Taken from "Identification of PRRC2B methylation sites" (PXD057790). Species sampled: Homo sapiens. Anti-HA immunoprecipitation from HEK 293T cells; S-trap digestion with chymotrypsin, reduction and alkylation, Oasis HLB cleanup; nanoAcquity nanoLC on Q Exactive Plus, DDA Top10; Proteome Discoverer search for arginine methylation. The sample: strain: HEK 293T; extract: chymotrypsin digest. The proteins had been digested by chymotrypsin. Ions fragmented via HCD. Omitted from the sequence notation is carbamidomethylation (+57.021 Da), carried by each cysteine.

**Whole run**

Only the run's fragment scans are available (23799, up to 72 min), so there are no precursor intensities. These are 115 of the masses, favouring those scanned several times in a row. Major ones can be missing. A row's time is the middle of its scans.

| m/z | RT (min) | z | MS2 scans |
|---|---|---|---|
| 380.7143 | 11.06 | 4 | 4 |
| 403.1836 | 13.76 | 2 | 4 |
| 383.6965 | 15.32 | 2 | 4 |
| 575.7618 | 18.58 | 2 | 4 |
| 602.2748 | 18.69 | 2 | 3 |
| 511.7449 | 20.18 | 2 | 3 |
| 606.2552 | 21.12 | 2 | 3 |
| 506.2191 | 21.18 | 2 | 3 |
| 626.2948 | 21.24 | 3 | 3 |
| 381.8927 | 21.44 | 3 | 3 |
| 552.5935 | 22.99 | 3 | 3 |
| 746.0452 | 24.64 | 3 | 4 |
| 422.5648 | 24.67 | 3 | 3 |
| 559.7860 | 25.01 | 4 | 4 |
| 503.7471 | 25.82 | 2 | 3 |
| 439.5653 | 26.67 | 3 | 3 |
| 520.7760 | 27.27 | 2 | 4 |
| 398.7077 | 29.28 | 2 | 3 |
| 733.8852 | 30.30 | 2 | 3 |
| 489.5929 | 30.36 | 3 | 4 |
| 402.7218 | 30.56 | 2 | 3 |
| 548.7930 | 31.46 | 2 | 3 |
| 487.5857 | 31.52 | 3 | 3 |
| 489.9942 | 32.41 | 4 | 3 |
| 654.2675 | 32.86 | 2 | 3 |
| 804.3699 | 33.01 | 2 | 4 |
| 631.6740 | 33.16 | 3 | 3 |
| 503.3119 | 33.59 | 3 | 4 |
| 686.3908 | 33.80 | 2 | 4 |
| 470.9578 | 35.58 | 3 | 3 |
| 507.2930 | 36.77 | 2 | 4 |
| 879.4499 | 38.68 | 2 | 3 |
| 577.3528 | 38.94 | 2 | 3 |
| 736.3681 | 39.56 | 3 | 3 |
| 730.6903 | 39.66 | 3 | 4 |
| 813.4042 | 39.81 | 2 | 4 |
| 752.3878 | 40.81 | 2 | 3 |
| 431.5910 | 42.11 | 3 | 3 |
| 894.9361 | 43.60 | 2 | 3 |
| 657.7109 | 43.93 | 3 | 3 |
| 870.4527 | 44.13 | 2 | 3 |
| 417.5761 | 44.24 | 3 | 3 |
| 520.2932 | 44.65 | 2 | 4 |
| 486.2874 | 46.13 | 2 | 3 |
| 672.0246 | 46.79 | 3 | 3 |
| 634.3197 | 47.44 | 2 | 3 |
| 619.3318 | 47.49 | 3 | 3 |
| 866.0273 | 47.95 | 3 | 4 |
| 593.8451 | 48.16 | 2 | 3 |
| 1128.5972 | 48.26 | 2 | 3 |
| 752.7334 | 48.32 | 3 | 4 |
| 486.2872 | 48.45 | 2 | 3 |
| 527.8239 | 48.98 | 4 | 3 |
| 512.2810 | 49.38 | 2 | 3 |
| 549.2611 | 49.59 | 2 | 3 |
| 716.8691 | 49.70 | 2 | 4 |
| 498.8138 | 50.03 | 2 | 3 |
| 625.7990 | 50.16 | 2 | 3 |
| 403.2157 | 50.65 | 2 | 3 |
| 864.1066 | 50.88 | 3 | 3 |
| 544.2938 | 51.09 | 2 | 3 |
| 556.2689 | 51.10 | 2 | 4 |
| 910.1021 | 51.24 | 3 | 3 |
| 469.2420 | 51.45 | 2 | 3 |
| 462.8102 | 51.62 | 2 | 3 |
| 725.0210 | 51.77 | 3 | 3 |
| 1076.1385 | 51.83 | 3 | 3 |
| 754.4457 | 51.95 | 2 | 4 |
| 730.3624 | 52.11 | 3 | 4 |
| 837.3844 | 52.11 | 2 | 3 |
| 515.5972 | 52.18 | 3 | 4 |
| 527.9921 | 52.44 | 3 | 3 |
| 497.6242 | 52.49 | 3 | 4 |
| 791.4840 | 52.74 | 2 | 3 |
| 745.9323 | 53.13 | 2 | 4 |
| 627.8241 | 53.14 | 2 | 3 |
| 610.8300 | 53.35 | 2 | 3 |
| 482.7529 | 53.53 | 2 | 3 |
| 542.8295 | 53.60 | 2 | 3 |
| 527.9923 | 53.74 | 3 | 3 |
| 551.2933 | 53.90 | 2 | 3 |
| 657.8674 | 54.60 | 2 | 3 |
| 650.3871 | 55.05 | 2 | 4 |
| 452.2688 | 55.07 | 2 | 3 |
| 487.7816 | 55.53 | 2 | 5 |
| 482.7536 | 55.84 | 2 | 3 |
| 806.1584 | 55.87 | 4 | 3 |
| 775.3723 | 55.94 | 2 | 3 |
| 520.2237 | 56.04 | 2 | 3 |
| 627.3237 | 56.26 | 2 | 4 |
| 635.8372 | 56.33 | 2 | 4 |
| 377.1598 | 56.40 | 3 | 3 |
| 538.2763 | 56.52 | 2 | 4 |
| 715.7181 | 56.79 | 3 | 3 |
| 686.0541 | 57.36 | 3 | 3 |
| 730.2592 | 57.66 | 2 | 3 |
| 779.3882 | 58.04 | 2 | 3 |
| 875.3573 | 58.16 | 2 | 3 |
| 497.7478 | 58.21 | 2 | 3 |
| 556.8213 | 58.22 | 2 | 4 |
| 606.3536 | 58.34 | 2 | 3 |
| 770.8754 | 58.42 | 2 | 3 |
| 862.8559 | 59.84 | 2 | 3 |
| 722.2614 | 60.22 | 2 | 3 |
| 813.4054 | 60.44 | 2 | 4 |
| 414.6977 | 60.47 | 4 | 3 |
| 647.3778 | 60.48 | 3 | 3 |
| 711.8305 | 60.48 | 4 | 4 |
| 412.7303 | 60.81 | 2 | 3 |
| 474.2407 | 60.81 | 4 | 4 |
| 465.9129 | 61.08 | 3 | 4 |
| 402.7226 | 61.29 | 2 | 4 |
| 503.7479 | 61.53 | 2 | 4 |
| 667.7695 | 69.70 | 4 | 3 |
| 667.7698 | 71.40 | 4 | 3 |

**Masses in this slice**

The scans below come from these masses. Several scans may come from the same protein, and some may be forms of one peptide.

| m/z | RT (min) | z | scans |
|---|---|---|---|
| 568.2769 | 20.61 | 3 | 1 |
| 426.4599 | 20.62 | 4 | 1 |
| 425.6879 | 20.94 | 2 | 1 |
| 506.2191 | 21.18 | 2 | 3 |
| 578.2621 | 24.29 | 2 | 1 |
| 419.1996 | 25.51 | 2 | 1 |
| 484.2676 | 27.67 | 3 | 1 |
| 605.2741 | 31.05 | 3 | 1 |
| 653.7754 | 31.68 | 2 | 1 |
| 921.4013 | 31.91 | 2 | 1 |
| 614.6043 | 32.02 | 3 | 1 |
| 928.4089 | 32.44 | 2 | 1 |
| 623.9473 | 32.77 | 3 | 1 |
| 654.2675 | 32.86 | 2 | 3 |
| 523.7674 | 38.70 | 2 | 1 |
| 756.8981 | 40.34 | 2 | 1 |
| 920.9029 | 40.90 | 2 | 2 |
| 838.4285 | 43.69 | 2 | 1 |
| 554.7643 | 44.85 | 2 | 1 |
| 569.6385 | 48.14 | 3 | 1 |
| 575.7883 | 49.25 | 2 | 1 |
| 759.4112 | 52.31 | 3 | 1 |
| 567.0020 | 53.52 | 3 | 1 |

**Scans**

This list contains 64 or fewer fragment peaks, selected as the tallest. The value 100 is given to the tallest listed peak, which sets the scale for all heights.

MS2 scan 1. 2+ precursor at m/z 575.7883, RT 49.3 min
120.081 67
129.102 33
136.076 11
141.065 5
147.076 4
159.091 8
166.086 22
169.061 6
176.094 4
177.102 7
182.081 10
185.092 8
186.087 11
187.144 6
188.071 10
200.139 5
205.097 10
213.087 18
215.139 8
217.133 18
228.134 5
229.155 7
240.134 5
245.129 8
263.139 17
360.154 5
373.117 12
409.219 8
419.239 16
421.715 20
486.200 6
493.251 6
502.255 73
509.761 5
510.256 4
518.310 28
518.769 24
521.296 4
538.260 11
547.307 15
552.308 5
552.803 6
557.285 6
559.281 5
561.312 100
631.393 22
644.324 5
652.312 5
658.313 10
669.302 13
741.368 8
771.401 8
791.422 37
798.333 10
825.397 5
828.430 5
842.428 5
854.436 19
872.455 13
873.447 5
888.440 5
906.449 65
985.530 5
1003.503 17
Peptide candidates:
1) FPDCIVRPF | 99%
Assigned peaks: 502.255 = y8^2+ | 120.081 = immonium F | 906.449 = y7 | 791.422 = y6 | 518.310 = y4 | 631.393 = y5 | 166.086 = y1 | 213.087 = PD internal | 217.133 = a2 | 263.139 = y2 | 1003.503 = y8 | 419.239 = y3 | 373.117 = PDC internal | 245.129 = b2 | 185.092 = PD-CO internal | 741.368 = PDCIVR internal | 493.251 = b8^2+ | 486.200 = PDCI internal | 888.440 = b7 | 360.154 = b3

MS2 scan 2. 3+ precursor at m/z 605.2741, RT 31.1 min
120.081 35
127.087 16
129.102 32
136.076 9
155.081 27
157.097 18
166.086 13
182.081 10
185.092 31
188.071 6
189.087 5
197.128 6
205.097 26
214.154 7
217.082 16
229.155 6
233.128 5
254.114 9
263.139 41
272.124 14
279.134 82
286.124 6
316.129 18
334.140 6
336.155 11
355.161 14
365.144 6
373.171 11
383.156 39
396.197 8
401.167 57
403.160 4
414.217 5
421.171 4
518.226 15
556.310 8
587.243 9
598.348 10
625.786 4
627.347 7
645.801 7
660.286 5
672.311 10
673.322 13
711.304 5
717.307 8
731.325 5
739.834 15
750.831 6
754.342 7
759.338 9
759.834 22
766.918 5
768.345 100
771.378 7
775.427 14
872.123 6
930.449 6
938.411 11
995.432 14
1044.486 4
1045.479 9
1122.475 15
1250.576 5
Peptide candidates:
1) GPMKSGNFGGSRNMGGPY | 99%
Assigned peaks: 768.345 = b16^2+ | 279.134 = y2 | 120.081 = immonium F | 155.081 = b2 | 205.097 = FG internal | 759.834 = b16-NH3^2+ | 127.087 = a2 | 739.834 = b15^2+ | 995.432 = y10 | 938.411 = y9 | 336.155 = y3 | 182.081 = y1 | 672.311 = b7 | 759.338 = b16-H2O^2+ | 136.076 = immonium Y | 645.801 = b13^2+ | 286.124 = b3 | 731.325 = b15-NH3^2+ | 414.217 = b4

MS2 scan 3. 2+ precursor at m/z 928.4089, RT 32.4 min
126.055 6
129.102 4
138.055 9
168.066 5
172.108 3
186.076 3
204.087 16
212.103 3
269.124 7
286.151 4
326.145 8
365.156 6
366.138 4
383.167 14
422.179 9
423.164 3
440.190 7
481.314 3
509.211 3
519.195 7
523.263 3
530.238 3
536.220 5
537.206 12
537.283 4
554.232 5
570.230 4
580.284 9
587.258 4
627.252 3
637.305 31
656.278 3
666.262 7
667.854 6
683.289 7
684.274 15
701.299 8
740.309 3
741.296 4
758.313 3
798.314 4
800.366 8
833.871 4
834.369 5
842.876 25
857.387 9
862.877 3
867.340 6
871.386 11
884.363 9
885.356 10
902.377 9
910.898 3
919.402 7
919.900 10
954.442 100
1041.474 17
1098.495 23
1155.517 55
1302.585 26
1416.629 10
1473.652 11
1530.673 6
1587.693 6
Peptide candidates:
1) GGGPGGGNFGGSPGYGGGR(me)GGY | 85%
Assigned peaks: 954.442 = y10 | 1155.517 = y13 | 637.305 = y7 | 1302.585 = y14 | 842.876 = y19^2+ | 1098.495 = y12 | 1041.474 = y11 | 684.274 = b9-NH3 | 383.167 = b6 | 537.206 = b8-NH3 | 871.386 = y20^2+ | 1473.652 = y16 | 1416.629 = y15 | 919.900 = precursor-NH3^2+ | 885.356 = b12-NH3 | 902.377 = b12 | 884.363 = b12-H2O | 857.387 = y9 | 580.284 = y6 | 422.179 = b7-H2O | 326.145 = b5 | 701.299 = b9 | 800.366 = y8 | 269.124 = b4 | 919.402 = precursor-H2O^2+ | 683.289 = b9-H2O | 440.190 = b7 | 365.156 = b6-H2O | 1530.673 = y17 | 1587.693 = y18 | 554.232 = b8 | 834.369 = y19-NH3^2+ | 536.220 = b8-H2O | 741.296 = b10-NH3 | 833.871 = y19-H2O^2+ | 798.314 = b11-NH3 | 862.877 = y20-NH3^2+ | 523.263 = y5 | 212.103 = GGP internal | 530.238 = PGGGNF internal | 740.309 = b10-H2O

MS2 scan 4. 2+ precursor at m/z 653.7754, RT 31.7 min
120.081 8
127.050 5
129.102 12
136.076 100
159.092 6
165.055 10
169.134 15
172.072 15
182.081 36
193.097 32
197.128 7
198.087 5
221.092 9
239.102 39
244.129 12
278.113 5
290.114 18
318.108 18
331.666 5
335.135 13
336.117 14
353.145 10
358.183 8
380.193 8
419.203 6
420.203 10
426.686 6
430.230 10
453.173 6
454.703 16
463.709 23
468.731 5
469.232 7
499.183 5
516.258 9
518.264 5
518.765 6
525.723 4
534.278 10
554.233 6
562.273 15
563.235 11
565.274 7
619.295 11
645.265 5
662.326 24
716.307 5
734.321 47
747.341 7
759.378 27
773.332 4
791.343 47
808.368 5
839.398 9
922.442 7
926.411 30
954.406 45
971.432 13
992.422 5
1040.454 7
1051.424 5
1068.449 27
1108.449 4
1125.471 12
Peptide candidates:
1) GSGRGFGDGYNGY | 99%
Assigned peaks: 136.076 = immonium Y | 791.343 = b9 | 734.321 = b8 | 954.406 = b10 | 239.102 = y2 | 182.081 = y1 | 926.411 = a10 | 1068.449 = b11 | 562.273 = b6 | 172.072 = NG internal | 336.117 = y3-NH3 | 335.135 = y3-H2O | 1125.471 = b12 | 619.295 = b7 | 563.235 = b12^2+ | 353.145 = y3 | 534.278 = a6 | 221.092 = y2-H2O | 358.183 = b4 | 120.081 = immonium F | 1040.454 = a11 | 554.233 = b12-H2O^2+ | 127.050 = b2-H2O | 1051.424 = b11-NH3 | 645.265 = precursor-NH3^2+ | 278.113 = YN internal | 716.307 = b8-H2O | 499.183 = y4-NH3 | 1108.449 = b12-NH3 | 525.723 = b11-H2O^2+ | 773.332 = b9-H2O

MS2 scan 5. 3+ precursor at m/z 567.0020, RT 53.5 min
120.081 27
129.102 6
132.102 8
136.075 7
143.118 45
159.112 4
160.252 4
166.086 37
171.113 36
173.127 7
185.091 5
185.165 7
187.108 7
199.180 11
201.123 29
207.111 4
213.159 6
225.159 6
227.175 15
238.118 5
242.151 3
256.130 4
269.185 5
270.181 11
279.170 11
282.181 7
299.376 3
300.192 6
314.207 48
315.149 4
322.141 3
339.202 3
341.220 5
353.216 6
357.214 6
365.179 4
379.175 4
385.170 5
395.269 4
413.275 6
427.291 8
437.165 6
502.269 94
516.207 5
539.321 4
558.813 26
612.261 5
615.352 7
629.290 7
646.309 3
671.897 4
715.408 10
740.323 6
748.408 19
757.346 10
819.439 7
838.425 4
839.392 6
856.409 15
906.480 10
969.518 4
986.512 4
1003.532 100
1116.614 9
Peptide candidates:
1) GLVSLLLPSAPNRKSF | 99%
Assigned peaks: 1003.532 = y9 | 502.269 = y9^2+ | 314.207 = SLL internal | 143.118 = a2 | 166.086 = y1 | 171.113 = b2 | 201.123 = SL internal | 120.081 = immonium F | 558.813 = y10^2+ | 748.408 = y6 | 227.175 = LL internal | 199.180 = LL-CO internal | 270.181 = b3 | 906.480 = y8 | 715.408 = y13^2+ | 1116.614 = y10 | 427.291 = SLLL internal | 819.439 = y7 | 185.165 = LV-CO internal | 173.127 = SL-CO internal | 187.108 = VS internal | 282.181 = LVS-H2O internal | 615.352 = y11^2+ | 300.192 = LVS internal | 213.159 = LV internal | 357.214 = b4 | 413.275 = LVSL internal | 238.118 = PSA-H2O internal | 185.091 = PS internal | 986.512 = y9-NH3 | 159.112 = VS-CO internal | 256.130 = PSA internal | 671.897 = y12^2+ | 339.202 = b4-H2O

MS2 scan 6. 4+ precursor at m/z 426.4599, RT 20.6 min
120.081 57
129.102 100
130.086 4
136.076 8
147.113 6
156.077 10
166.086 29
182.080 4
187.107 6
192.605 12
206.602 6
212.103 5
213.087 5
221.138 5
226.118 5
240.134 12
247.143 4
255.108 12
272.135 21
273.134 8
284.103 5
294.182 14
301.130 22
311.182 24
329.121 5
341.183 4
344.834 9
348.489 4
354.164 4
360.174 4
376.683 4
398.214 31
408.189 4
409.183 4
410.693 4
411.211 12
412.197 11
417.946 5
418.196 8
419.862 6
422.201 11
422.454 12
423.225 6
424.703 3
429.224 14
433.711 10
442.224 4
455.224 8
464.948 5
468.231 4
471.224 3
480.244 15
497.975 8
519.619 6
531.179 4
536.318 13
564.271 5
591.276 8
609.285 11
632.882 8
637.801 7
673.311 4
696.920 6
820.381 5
Peptide candidates:
1) KYHPDKNPNEGEKF | 99%
Assigned peaks: 120.081 = immonium F | 166.086 = y1 | 480.244 = y4 | 429.224 = b3 | 294.182 = y2 | 422.454 = precursor-NH3^4+ M+1 | 411.211 = b3-H2O | 422.201 = precursor-NH3^4+ | 412.197 = b3-NH3 | 609.285 = y5 | 433.711 = b7-NH3^2+ | 591.276 = y5-H2O | 455.224 = PDKN internal | 136.076 = immonium Y | 637.801 = y11^2+ | 423.225 = y3 | 206.602 = b3-NH3^2+ | 820.381 = y7 | 442.224 = b7^2+ | 410.693 = y7^2+ | 341.183 = PDK internal | 471.224 = y12^3+

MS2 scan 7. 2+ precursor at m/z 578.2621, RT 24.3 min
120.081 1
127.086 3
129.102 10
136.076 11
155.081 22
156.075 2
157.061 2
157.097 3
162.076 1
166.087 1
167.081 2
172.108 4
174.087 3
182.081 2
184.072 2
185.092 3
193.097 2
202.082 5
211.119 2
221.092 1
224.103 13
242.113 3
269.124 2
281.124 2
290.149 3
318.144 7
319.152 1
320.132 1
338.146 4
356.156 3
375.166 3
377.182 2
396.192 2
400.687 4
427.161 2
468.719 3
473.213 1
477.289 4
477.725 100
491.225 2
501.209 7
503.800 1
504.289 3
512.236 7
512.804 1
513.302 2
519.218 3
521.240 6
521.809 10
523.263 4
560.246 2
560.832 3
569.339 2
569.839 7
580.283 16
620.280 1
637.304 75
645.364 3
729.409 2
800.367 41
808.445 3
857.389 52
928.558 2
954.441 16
Relative to scan 3, the neutral mass is about 700.29 Da lighter. Recurring here: scan 3's y5, y6, y7, y8, y9 and y10. Shifted by that mass, divided by the ion's charge: that scan's b12 to 202.082 (b3 here), y20^2+ to 521.240 (y11^2+ here).
Peptide candidates:
1) GGSPGYGGGR(me)GGY | 85%
Assigned peaks: 477.725 = y10^2+ | 637.304 = y7 | 857.389 = y9 | 800.367 = y8 | 155.081 = PG internal | 954.441 = y10 | 580.283 = y6 | 224.103 = GSP-H2O internal | 136.076 = immonium Y | 501.209 = b6-H2O | 512.236 = y11-H2O^2+ | 318.144 = PGY internal | 521.240 = y11^2+ | 202.082 = b3 | 400.687 = y8^2+ | 523.263 = y5 | 338.146 = b5-H2O | 519.218 = b6 | 127.086 = PG-CO internal | 157.097 = SP-CO internal | 174.087 = a3 | 242.113 = GSP internal | 356.156 = b5 | 375.166 = PGYG internal | 185.092 = SP internal | 281.124 = b4-H2O | 167.081 = SP-H2O internal | 182.081 = y1 | 184.072 = b3-H2O | 491.225 = a6 | 221.092 = y2-H2O | 620.280 = y7-NH3 | 319.152 = y7^2+

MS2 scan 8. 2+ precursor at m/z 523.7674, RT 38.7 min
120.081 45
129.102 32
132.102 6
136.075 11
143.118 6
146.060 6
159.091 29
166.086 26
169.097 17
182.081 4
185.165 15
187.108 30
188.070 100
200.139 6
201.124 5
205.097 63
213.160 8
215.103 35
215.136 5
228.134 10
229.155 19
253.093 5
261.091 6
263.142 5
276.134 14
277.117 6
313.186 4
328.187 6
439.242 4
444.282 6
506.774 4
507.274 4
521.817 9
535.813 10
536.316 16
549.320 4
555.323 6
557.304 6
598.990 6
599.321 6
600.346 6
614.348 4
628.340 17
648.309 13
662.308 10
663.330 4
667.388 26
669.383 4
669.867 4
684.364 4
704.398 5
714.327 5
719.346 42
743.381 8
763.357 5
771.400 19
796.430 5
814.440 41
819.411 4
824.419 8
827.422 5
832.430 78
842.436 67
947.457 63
Peptide candidates:
1) VDLARESAW | 99%
Assigned peaks: 832.430 = y7 | 842.436 = b8 | 205.097 = y1 | 947.457 = y8 | 719.346 = y6 | 814.440 = a8 | 215.103 = b2 | 187.108 = a2 | 159.091 = immonium W | 771.400 = b7 | 276.134 = y2 | 648.309 = y5 | 824.419 = b8-H2O | 555.323 = b5 | 328.187 = b3 | 684.364 = b6

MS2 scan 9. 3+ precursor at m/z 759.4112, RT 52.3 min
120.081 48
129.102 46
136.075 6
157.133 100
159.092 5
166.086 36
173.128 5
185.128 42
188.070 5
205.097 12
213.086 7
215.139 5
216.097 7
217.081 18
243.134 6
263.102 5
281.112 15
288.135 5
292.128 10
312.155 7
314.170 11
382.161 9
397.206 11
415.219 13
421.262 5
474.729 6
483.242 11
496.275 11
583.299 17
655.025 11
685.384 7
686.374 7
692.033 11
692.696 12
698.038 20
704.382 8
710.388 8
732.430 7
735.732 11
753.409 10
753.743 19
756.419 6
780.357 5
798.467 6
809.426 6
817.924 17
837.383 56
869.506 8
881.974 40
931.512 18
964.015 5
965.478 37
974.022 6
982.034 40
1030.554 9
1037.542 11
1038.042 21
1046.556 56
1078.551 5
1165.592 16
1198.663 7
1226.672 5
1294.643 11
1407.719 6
Peptide candidates:
1) AIETVKNLLESLKGNRTENF | 99%
Assigned peaks: 157.133 = a2 | 837.383 = y7 | 1046.556 = y18^2+ | 120.081 = immonium F | 185.128 = b2 | 881.974 = y15^2+ | 982.034 = y17^2+ | 965.478 = y8 | 166.086 = y1 | 1038.042 = y18-NH3^2+ | 698.038 = y18^3+ | 753.743 = precursor-NH3^3+ | 217.081 = ES internal | 931.512 = y16^2+ | 817.924 = y14^2+ | 583.299 = y10^2+ | 1165.592 = y10 | 415.219 = b4 | 735.732 = y19^3+ | 496.275 = b5-H2O | 397.206 = b4-H2O | 483.242 = y8^2+ | 314.170 = b3 | 1037.542 = y18-H2O^2+ | 1294.643 = y11 | 655.025 = y17^3+ | 753.409 = precursor-H2O^3+ | 869.506 = b8 | 1198.663 = b11 | 756.419 = b7 | 243.134 = IE internal | 474.729 = y8-NH3^2+ | 1407.719 = y12 | 780.357 = y6 | 263.102 = y2-NH3 | 1078.551 = y9 | 215.139 = IE-CO internal

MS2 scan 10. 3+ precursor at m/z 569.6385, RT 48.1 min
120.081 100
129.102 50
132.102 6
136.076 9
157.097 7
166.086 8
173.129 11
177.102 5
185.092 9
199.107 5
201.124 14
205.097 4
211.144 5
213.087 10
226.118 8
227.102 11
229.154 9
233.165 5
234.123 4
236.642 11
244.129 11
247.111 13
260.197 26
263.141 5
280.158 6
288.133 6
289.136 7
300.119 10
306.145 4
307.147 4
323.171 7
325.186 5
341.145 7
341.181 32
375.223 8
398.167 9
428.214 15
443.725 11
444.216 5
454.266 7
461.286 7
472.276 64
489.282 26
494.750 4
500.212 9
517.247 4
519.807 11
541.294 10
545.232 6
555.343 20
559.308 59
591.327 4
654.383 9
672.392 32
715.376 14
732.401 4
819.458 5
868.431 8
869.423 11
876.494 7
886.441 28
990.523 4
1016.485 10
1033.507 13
Peptide candidates:
1) KVNFPENGFLSPDKL at M+2 | 99%
Assigned peaks: 120.081 = immonium F | 472.276 = y4 | 559.308 = y5 | 672.392 = y6 | 341.181 = PDK internal | 886.441 = b8 | 260.197 = y2 | 489.282 = b4 | 428.214 = SPDK internal | 715.376 = b6 | 201.124 = LS internal | 1033.507 = b9 | 244.129 = DK internal | 443.725 = b8^2+ | 236.642 = y4^2+ | 227.102 = PE internal | 869.423 = b8-NH3 | 173.129 = LS-CO internal | 300.119 = SPD internal | 213.087 = PD internal | 1016.485 = b9-NH3 | 541.294 = y5-H2O | 398.167 = PENG internal | 654.383 = y6-H2O | 185.092 = SP internal | 375.223 = y3 | 868.431 = b8-H2O | 454.266 = y4-H2O | 157.097 = SP-CO internal | 341.145 = PEN internal | 461.286 = a4 | 545.232 = PENGF internal | 132.102 = y1 | 280.158 = y5^2+ | 199.107 = PE-CO internal | 177.102 = GF-CO internal | 819.458 = y7 | 325.186 = b3-NH3 | 211.144 = b2-NH3 | 205.097 = GF internal | 990.523 = y9

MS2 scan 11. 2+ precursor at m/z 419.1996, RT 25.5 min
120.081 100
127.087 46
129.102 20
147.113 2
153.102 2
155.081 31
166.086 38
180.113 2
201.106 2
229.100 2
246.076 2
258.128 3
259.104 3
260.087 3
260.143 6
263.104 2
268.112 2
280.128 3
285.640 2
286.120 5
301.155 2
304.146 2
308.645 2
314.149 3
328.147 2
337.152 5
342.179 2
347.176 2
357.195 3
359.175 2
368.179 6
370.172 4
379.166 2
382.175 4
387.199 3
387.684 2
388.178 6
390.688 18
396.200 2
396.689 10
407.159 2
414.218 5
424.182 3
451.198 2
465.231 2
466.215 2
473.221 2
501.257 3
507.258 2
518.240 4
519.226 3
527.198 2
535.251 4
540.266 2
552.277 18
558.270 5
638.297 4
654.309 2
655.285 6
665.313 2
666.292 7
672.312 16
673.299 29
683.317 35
Relative to scan 2, the neutral mass is about 976.42 Da lighter. Shared peaks include that scan's b2, b3, b4 and b7.
Peptide candidates:
1) GPMKSGNF | 99%
Assigned peaks: 120.081 = immonium F | 127.087 = a2 | 166.086 = y1 | 683.317 = y6 | 155.081 = b2 | 390.688 = y7^2+ | 552.277 = y5 | 672.312 = b7 | 666.292 = y6-NH3 | 655.285 = b7-NH3 | 260.143 = MK internal | 414.218 = b4 | 337.152 = y3 | 558.270 = b6 | 286.120 = b3 | 382.175 = y7-NH3^2+ | 535.251 = y5-NH3 | 424.182 = y4 | 259.104 = SGN internal | 280.128 = y2 | 258.128 = a3 | 357.195 = PMK internal | 387.199 = KSGN internal | 201.106 = PM-CO internal | 665.313 = y6-H2O | 347.176 = MKS internal | 407.159 = y4-NH3 | 229.100 = PM internal | 268.112 = b3-H2O | 263.104 = y2-NH3 | 328.147 = b7-NH3^2+

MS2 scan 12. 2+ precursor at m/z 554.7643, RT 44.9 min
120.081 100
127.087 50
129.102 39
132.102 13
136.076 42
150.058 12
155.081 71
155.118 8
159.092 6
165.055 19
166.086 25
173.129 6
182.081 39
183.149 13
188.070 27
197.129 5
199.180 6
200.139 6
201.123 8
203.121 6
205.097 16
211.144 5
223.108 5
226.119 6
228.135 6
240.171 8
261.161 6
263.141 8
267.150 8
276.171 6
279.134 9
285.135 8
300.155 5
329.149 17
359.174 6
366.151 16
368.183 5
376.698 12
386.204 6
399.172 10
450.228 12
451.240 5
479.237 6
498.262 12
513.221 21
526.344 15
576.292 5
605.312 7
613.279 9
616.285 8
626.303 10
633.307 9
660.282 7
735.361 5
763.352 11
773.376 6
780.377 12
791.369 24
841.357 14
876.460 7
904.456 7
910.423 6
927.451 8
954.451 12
Peptide candidates:
1) GPINNHFFY | 99%
Assigned peaks: 120.081 = immonium F | 155.081 = b2 | 127.087 = a2 | 136.076 = immonium Y | 182.081 = y1 | 513.221 = NNHF internal | 329.149 = y2 | 366.151 = NNH internal | 841.357 = y6 | 183.149 = PI-CO internal | 780.377 = b7 | 954.451 = y7 | 763.352 = b7-NH3 | 633.307 = b6 | 613.279 = y4 | 927.451 = b8 | 240.171 = a3 | 285.135 = HF internal | 616.285 = b6-NH3 | 605.312 = a6 | 910.423 = b8-NH3 | 479.237 = INNH internal | 228.135 = IN internal | 200.139 = IN-CO internal | 576.292 = PINNH internal | 211.144 = PI internal

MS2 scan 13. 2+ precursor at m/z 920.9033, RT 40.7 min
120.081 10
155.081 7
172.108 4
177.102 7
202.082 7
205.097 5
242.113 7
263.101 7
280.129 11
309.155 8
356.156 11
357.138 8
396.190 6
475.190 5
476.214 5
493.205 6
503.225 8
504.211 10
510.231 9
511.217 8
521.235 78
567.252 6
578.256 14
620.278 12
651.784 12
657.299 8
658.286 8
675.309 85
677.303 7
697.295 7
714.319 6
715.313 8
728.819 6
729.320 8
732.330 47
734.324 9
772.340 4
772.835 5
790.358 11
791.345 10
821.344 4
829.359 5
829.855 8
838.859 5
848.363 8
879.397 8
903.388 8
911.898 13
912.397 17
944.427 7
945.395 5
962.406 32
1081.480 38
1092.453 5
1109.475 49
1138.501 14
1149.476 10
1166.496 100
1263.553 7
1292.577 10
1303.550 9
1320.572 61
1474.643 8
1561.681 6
Peptide candidates:
1) GFGDSRGGGGNFGPGPGSNF | 99%
Assigned peaks: 1166.496 = b13 | 675.309 = y7 | 521.235 = y5 | 1320.572 = b15 | 1109.475 = b12 | 732.330 = y8 | 1081.480 = a12 | 962.406 = b11 | 912.397 = precursor-NH3^2+ | 578.256 = y6 | 1138.501 = a13 | 911.898 = precursor-H2O^2+ | 651.784 = b15-H2O^2+ | 620.278 = b6 | 356.156 = PGSN internal | 280.129 = y2 | 120.081 = immonium F | 504.211 = y5-NH3 | 1149.476 = b13-NH3 | 791.345 = b9 | 1292.577 = a15 | 734.324 = b8 | 510.231 = PGPGSN internal | 1303.550 = b15-NH3 | 848.363 = b10 | 503.225 = y5-H2O | 879.397 = y9 | 829.855 = b19-NH3^2+ | 309.155 = GPGP internal | 1474.643 = b17 | 729.320 = b17-NH3^2+ | 657.299 = y7-H2O | 658.286 = y7-NH3 | 242.113 = PGS internal | 177.102 = a2 | 1263.553 = b14 | 155.081 = GP internal | 202.082 = SN internal | 677.303 = b7 | 263.101 = y2-NH3 | 714.319 = y8-H2O | 1561.681 = b18 | 728.819 = b17-H2O^2+ | 396.190 = PGPGS internal | 772.835 = b18-NH3^2+ | 829.359 = b19-H2O^2+ | 1092.453 = b12-NH3 | 205.097 = b2 | 772.340 = b18-H2O^2+

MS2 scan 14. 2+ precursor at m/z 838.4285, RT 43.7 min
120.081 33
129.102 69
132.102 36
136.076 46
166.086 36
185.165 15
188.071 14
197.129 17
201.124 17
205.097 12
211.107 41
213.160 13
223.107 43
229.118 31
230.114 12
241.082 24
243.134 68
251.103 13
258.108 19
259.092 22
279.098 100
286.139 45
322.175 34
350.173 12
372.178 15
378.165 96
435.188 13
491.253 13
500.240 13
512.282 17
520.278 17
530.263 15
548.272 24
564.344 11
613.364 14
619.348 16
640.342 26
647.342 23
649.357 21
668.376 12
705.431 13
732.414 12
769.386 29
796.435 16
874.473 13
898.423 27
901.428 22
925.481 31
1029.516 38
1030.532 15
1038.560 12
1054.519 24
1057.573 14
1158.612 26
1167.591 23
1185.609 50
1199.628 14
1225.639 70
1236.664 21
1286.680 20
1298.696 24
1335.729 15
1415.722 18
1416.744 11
Peptide candidates:
1) YDVLGVKPNATQEEL | 99%
Assigned peaks: 279.098 = b2 | 378.165 = b3 | 243.134 = y2-H2O | 1185.609 = y11 | 136.076 = immonium Y | 1029.516 = y9 | 132.102 = y1 | 1158.612 = b11 | 241.082 = EE-H2O internal | 548.272 = b5 | 1298.696 = y12 | 647.342 = b6 | 1167.591 = y11-H2O | 259.092 = EE internal | 901.428 = y8 | 1286.680 = b12 | 258.108 = QE internal | 1415.722 = b13 | 520.278 = b10-H2O^2+ | 619.348 = a6 | 185.165 = VL-CO internal | 372.178 = y3-H2O | 530.263 = b5-H2O | 1057.573 = b10 | 213.160 = VL internal | 500.240 = y4-H2O | 491.253 = b4 | 251.103 = a2 | 350.173 = a3 | 230.114 = TQ internal

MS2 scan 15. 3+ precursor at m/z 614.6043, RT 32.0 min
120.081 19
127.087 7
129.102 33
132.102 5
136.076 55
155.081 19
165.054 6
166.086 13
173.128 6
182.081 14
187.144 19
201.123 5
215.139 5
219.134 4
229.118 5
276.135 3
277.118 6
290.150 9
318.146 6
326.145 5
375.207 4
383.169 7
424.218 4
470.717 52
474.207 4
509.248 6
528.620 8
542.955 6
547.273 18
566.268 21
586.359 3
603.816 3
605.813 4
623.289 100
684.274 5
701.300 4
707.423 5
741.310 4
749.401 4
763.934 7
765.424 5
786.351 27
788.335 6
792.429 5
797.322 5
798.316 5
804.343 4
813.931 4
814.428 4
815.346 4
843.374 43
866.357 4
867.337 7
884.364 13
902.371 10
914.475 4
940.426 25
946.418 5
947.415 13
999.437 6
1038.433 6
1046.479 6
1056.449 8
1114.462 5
Relative to scan 3, the neutral mass is about 14.01 Da lighter. Recurring here: that scan's b5, b6, b9 and b12. Shifted by that mass: scan 3's y5 to 509.248, y6 to 566.268, y7 to 623.289, y8 to 786.351, y9 to 843.374.
Peptide candidates:
1) GGGPGGGNFGGSPGYGGGRGGY | 99%
Assigned peaks: 623.289 = y7 | 136.076 = immonium Y | 470.717 = y10^2+ | 843.374 = y9 | 786.351 = y8 | 940.426 = y10 | 566.268 = y6 | 120.081 = immonium F | 155.081 = GP internal | 182.081 = y1 | 884.364 = b12-H2O | 902.371 = b12 | 1056.449 = b14 | 383.169 = b6 | 127.087 = GP-CO internal | 1038.433 = b14-H2O | 318.146 = PGY internal | 509.248 = y5 | 684.274 = b9-NH3 | 326.145 = b5 | 798.316 = b11-NH3 | 815.346 = b11 | 701.300 = b9

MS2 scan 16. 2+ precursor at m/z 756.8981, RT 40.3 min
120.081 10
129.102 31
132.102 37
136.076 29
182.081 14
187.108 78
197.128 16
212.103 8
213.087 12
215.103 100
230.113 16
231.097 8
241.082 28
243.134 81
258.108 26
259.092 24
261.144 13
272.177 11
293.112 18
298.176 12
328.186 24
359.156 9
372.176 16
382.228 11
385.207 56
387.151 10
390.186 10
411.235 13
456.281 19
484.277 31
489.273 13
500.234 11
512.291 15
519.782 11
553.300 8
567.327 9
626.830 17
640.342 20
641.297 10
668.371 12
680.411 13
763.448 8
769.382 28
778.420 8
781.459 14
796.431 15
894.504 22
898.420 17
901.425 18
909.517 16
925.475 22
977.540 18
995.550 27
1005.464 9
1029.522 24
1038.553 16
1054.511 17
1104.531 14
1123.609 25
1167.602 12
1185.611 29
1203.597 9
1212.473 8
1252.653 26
Against scan 14, this peptide measures about 163.06 Da lighter. Recurring here: scan 14's y1, y8, y9 and y11. Shifted by that mass: that scan's b3 to 215.103 (b2 here), b4 to 328.186 (b3 here), b5 to 385.207 (b4 here), b6 to 484.277 (b5 here), b10 to 894.504 (b9 here).
Peptide candidates:
1) DVLGVKPNATQEEL | 99%
Assigned peaks: 215.103 = b2 | 243.134 = y2-H2O | 187.108 = a2 | 385.207 = b4 | 132.102 = y1 | 484.277 = b5 | 1185.611 = y11 | 241.082 = EE-H2O internal | 995.550 = b10 | 1252.653 = b12 | 258.108 = QE internal | 1123.609 = b11 | 259.092 = EE internal | 328.186 = b3 | 1029.522 = y9 | 894.504 = b9 | 456.281 = a5 | 977.540 = b10-H2O | 901.425 = y8 | 626.830 = b12^2+ | 230.113 = TQ internal | 372.176 = y3-H2O | 261.144 = y2 | 489.273 = b10-H2O^2+ | 411.235 = KPNA internal | 1167.602 = y11-H2O | 500.234 = y4-H2O | 387.151 = QEE internal | 390.186 = y3 | 359.156 = TQE internal | 553.300 = b11-H2O^2+ | 231.097 = EE-CO internal | 212.103 = PN internal

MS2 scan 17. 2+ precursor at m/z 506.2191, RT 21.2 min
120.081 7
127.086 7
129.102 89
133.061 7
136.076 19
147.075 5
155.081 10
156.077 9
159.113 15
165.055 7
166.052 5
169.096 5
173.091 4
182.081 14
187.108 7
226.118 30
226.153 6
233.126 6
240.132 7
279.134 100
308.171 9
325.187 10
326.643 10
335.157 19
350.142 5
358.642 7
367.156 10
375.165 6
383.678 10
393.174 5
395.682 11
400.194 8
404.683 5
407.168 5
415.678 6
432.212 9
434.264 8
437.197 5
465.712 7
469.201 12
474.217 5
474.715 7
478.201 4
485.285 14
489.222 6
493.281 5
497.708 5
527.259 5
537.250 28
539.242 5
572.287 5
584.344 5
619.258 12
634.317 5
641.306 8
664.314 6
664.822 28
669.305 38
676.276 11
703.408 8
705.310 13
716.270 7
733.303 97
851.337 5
Compared with scan 2, the neutral mass is about 802.38 Da lighter. Shared peaks include scan 2's y1 and y2. Shifted by that mass, divided by the ion's charge: that scan's b16^2+ to 367.156 (b8^2+ here).
Peptide candidates:
1) GGSRNM(ox)GGPY | 90%
Assigned peaks: 279.134 = y2 | 733.303 = b8 | 669.305 = b8-CH4SO | 136.076 = immonium Y | 182.081 = y1 | 705.310 = a8 | 619.258 = b6 | 469.201 = y9-NH3^2+ | 676.276 = b7 | 367.156 = b8^2+ | 358.642 = b8-NH3^2+ | 716.270 = b8-NH3 | 415.678 = b9^2+ | 375.165 = y4-H2O | 407.168 = b9-NH3^2+ | 474.217 = precursor-CH4SO^2+ | 497.708 = precursor-NH3^2+ | 393.174 = y4

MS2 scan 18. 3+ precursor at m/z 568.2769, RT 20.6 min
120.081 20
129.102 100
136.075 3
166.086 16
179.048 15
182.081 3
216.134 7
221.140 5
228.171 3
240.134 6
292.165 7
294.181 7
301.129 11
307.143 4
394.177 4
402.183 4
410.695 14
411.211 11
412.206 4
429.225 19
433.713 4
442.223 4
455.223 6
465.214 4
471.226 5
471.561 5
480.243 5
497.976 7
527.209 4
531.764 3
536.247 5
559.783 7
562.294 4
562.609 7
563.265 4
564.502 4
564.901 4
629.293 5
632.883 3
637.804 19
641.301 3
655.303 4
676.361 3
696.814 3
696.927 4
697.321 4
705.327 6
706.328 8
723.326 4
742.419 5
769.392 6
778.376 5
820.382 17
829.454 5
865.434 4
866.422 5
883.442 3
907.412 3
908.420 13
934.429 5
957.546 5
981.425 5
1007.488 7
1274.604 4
Same neutral mass as scan 6, in a different charge state and at about the same time. Shared peaks include that scan's b7^2+, y1, y2, y4, y7, y7^2+, y11^2+ and y12^3+.
Peptide candidates:
1) KYHPDKNPNEGEKF | 99%
Assigned peaks: 120.081 = immonium F | 637.804 = y11^2+ | 429.225 = b3 | 820.382 = y7 | 166.086 = y1 | 410.695 = y7^2+ | 411.211 = b3-H2O | 301.129 = YH internal | 706.328 = y12^2+ | 562.609 = precursor-NH3^3+ | 294.181 = y2 | 292.165 = b2 | 705.327 = b12^2+ | 455.223 = PDKN internal | 769.392 = b6 | 480.243 = y4 | 471.561 = y12^3+ M+1 | 471.226 = y12^3+ | 934.429 = y8 | 629.293 = y11-NH3^2+ | 866.422 = b7-NH3 | 655.303 = PNEGEK internal | 723.326 = y6 | 527.209 = PNEGE internal | 433.713 = b7-NH3^2+ | 865.434 = b7-H2O | 442.223 = b7^2+ | 1274.604 = y11 | 697.321 = y12-H2O^2+ | 402.183 = y7-NH3^2+ | 641.301 = b5 | 531.764 = y9^2+ | 883.442 = b7 | 136.075 = immonium Y | 696.814 = b12-NH3^2+

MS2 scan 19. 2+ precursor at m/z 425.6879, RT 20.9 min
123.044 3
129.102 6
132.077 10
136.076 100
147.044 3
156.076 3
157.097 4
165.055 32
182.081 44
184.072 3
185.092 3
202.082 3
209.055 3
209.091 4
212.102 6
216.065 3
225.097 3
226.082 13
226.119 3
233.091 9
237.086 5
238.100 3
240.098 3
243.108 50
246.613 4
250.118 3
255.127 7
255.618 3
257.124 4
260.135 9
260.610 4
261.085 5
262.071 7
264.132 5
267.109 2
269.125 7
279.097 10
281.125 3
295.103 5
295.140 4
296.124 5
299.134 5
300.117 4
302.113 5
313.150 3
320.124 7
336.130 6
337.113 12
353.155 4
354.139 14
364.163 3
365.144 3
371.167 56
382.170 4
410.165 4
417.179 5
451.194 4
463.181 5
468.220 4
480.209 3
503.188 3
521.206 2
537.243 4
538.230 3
Peptide candidates:
1) NQQPSNY | 99%
Assigned peaks: 136.076 = immonium Y | 371.167 = b3 | 243.108 = b2 | 182.081 = y1 | 354.139 = b3-NH3 | 226.082 = b2-NH3 | 279.097 = y2-NH3 | 296.124 = y2 | 463.181 = y4-NH3 | 299.134 = PSN internal | 417.179 = precursor-NH3^2+ | 468.220 = b4 | 157.097 = PS-CO internal | 537.243 = b5-H2O | 451.194 = b4-NH3 | 257.124 = QQ internal | 295.140 = QPS-H2O internal | 353.155 = b3-H2O | 281.125 = PSN-H2O internal | 185.092 = PS internal | 313.150 = QPS internal | 480.209 = y4 | 202.082 = SN internal | 184.072 = SN-H2O internal | 225.097 = b2-H2O | 538.230 = b5-NH3 | 365.144 = y3-H2O | 226.119 = QP internal

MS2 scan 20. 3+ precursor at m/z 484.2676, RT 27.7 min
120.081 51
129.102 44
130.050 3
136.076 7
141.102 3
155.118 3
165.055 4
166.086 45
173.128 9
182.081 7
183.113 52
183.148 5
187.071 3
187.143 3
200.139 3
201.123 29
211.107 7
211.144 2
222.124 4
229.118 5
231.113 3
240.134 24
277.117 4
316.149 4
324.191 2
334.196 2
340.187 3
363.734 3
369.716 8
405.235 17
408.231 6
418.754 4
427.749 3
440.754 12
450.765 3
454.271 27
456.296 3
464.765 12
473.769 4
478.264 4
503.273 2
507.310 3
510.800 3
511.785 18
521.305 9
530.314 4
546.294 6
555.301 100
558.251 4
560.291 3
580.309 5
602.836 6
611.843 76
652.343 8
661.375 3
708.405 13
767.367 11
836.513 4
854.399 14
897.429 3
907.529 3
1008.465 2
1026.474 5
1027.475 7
Peptide candidates:
1) EVLSDAKKRELY | 99%
Assigned peaks: 555.301 = y9^2+ | 611.843 = y10^2+ | 201.123 = a2 | 454.271 = y7^2+ | 511.785 = y8^2+ | 708.405 = y5 | 182.081 = y1 | 136.076 = immonium Y | 211.107 = b2-H2O | 408.231 = y10^3+ | 546.294 = y9-H2O^2+ | 602.836 = y10-H2O^2+ | 580.309 = y4 | 229.118 = b2 | 478.264 = precursor-H2O^3+ | 316.149 = LSD internal | 418.754 = y6^2+ | 907.529 = y7 | 661.375 = y11^2+ | 200.139 = AK internal | 187.071 = DA internal | 324.191 = b3-H2O | 503.273 = y8-NH3^2+

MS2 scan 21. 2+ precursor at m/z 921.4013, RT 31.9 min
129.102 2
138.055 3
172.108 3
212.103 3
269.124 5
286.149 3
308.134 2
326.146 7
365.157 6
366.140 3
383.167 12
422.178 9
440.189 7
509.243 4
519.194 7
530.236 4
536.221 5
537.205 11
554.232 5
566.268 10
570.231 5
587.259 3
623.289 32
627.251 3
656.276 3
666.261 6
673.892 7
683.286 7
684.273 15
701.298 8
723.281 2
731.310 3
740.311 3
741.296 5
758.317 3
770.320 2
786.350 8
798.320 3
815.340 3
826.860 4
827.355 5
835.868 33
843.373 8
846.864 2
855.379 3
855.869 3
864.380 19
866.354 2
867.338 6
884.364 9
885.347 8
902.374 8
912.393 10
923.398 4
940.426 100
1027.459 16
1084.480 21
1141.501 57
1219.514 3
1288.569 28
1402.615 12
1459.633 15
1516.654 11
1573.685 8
Same neutral mass as scan 15, at another charge and at about the same time. The peaks in common include scan 15's b11, b12, y5, y6, y7, y8, y9 and y10.
Peptide candidates:
1) GGGPGGGNFGGSPGYGGGRGGY | 99%
Assigned peaks: 940.426 = y10 | 1141.501 = y13 | 835.868 = y19^2+ | 623.289 = y7 | 1288.569 = y14 | 1084.480 = y12 | 864.380 = y20^2+ | 1027.459 = y11 | 684.273 = b9-NH3 | 1459.633 = y16 | 1402.615 = y15 | 383.167 = b6 | 537.205 = b8-NH3 | 1516.654 = y17 | 912.393 = precursor-H2O^2+ | 566.268 = y6 | 884.364 = b12-H2O | 422.178 = b7-H2O | 786.350 = y8 | 885.347 = b12-NH3 | 701.298 = b9 | 1573.685 = y18 | 902.374 = b12 | 843.373 = y9 | 326.146 = b5 | 440.189 = b7 | 683.286 = b9-H2O | 365.157 = b6-H2O | 827.355 = y19-NH3^2+ | 269.124 = b4 | 536.221 = b8-H2O | 741.296 = b10-NH3 | 554.232 = b8 | 826.860 = y19-H2O^2+ | 530.236 = PGGGNF internal | 509.243 = y5 | 923.398 = y10-NH3 | 1219.514 = b15 | 855.869 = y20-NH3^2+ | 815.340 = b11 | 758.317 = b10 | 212.103 = GGP internal | 740.311 = b10-H2O | 798.320 = b11-NH3 | 855.379 = y20-H2O^2+ | 308.134 = b5-H2O

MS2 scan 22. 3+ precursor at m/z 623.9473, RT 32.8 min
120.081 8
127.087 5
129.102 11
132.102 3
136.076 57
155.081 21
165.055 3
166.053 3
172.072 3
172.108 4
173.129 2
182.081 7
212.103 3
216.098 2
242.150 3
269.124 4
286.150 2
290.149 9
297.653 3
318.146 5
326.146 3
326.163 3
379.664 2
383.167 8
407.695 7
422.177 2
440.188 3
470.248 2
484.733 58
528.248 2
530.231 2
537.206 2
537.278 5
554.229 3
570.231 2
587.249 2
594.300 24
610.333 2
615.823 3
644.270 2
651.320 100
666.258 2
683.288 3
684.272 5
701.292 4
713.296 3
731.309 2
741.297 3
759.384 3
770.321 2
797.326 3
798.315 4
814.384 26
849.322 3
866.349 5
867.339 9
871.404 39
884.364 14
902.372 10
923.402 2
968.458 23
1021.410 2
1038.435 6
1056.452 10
Against scan 15, the neutral mass is about 28.03 Da heavier. The peaks in common include scan 15's b5, b6, b9, b12, b14 and y1. Moved by the same mass: that scan's y5 to 537.278, y6 to 594.300, y7 to 651.320, y8 to 814.384, y9 to 871.404.
Peptide candidates:
1) GGGPGGGNFGGSPGYGGGR(me2)GGY | 85%
Assigned peaks: 651.320 = y7 | 484.733 = y10^2+ | 136.076 = immonium Y | 871.404 = y9 | 814.384 = y8 | 594.300 = y6 | 968.458 = y10 | 155.081 = GP internal | 884.364 = b12-H2O | 902.372 = b12 | 1056.452 = b14 | 120.081 = immonium F | 383.167 = b6 | 182.081 = y1 | 407.695 = y8^2+ | 1038.435 = b14-H2O | 537.278 = y5 | 318.146 = PGY internal | 127.087 = GP-CO internal | 684.272 = b9-NH3 | 798.315 = b11-NH3 | 269.124 = b4 | 701.292 = b9 | 797.326 = b11-H2O | 683.288 = b9-H2O | 326.146 = b5 | 212.103 = GGP internal | 297.653 = y6^2+ | 326.163 = y7^2+ | 440.188 = b7 | 172.072 = b3 | 741.297 = b10-NH3 | 554.229 = b8 | 537.206 = b8-NH3 | 530.231 = PGGGNF internal | 422.177 = b7-H2O | 528.248 = y11^2+

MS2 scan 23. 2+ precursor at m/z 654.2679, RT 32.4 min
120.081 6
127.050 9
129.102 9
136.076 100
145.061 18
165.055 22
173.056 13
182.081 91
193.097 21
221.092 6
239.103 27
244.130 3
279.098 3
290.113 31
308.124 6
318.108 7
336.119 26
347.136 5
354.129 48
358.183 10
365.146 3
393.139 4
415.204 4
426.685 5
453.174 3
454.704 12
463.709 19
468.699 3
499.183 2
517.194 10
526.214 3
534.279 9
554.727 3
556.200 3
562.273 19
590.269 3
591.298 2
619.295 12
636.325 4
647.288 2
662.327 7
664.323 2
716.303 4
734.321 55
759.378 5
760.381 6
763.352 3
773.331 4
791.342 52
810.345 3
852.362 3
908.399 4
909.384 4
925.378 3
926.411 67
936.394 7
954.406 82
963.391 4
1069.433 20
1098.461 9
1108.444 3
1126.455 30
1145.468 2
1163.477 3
Relative to scan 4, the neutral mass is about 0.99 Da heavier. Recurring here: that scan's b4, b6, b7, b8, b9, b10, y1 and y2. Shifted by that mass: that scan's b11 to 1069.433, b12 to 1126.455, y3 to 354.129.
Peptide candidates:
1) GSGRGFGDGYN(deam)GY | 99%
Assigned peaks: 136.076 = immonium Y | 182.081 = y1 | 954.406 = b10 | 926.411 = a10 | 734.321 = b8 | 791.342 = b9 | 354.129 = y3 | 1126.455 = b12 | 239.103 = y2 | 336.119 = y3-H2O | 1069.433 = b11 | 562.273 = b6 | 145.061 = b2 | 173.056 = GD internal | 619.295 = b7 | 517.194 = y4 | 358.183 = b4 | 127.050 = b2-H2O | 534.279 = a6 | 1098.461 = a12 | 936.394 = b10-H2O | 120.081 = immonium F | 221.092 = y2-H2O | 415.204 = b5 | 773.331 = b9-H2O | 393.139 = GDGY internal | 468.699 = b10-H2O^2+ | 526.214 = b11-H2O^2+ | 1108.444 = b12-H2O | 1163.477 = y11 | 763.352 = a9 | 554.727 = b12-H2O^2+ | 279.098 = YN(deam) internal | 1145.468 = y11-H2O | 499.183 = y4-H2O | 591.298 = a7

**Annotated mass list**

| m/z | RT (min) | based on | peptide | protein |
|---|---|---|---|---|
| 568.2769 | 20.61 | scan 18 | KYHPDKNPNEGEKF | DNAJA1 |
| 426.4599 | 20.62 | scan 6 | KYHPDKNPNEGEKF | DNAJA1 |
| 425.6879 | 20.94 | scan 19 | NQQPSNY | HNRNPA2B1 |
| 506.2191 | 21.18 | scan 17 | GGSRNM(ox)GGPY | HNRNPA2B1 |
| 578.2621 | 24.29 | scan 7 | GGSPGYGGGR(me)GGY | HNRNPA2B1 |
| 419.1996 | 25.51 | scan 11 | GPMKSGNF | HNRNPA2B1 |
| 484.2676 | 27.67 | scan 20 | EVLSDAKKRELY | DNAJA1 |
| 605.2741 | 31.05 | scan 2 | GPMKSGNFGGSRNMGGPY | HNRNPA2B1 |
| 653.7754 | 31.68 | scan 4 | GSGRGFGDGYNGY | HNRNPA2B1 |
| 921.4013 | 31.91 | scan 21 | GGGPGGGNFGGSPGYGGGRGGY | HNRNPA2B1 |
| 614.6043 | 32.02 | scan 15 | GGGPGGGNFGGSPGYGGGRGGY | HNRNPA2B1 |
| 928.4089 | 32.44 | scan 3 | GGGPGGGNFGGSPGYGGGR(me)GGY | HNRNPA2B1 |
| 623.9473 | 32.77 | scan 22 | GGGPGGGNFGGSPGYGGGR(me2)GGY | HNRNPA2B1 |
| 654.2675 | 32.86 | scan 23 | GSGRGFGDGYN(deam)GY | HNRNPA2B1 |
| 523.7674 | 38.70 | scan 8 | VDLARESAW | MTPAP |
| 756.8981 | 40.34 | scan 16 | DVLGVKPNATQEEL | DNAJA1 |
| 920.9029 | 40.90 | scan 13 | GFGDSRGGGGNFGPGPGSNF | HNRNPA2B1 |
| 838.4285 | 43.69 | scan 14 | YDVLGVKPNATQEEL | DNAJA1 |
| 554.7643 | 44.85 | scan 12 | GPINNHFFY | MTPAP |
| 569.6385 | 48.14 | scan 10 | KVNFPENGFLSPDKL at M+2 | DNAJA1 |
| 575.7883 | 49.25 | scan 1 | FPDCIVRPF | MTPAP |
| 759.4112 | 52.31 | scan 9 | AIETVKNLLESLKGNRTENF | MTPAP |
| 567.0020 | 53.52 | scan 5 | GLVSLLLPSAPNRKSF | MTPAP |

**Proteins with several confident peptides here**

- Scans 1, 5, 8, 9 and 12: 5 peptides of Poly(A) RNA polymerase, mitochondrial (MTPAP, Q9NVV4). These scans cover residues 99-107, 222-230, 499-507, 526-541 and 550-569 of its 582 residues.
- Scans 2, 3, 4, 7, 11, 13, 15, 17, 19, 21, 22 and 23: 8 peptides of Heterogeneous nuclear ribonucleoproteins A2/B1 (HNRNPA2B1, P22626). These scans cover residues 208-227, 235-269 and 307-331 of its 353 residues.
- Scans 6, 10, 14, 16, 18 and 20: 5 peptides of DnaJ homolog subfamily A member 1 (DNAJA1, P31689). These scans cover residues 8-22, 32-45, 53-64 and 325-339 of its 397 residues.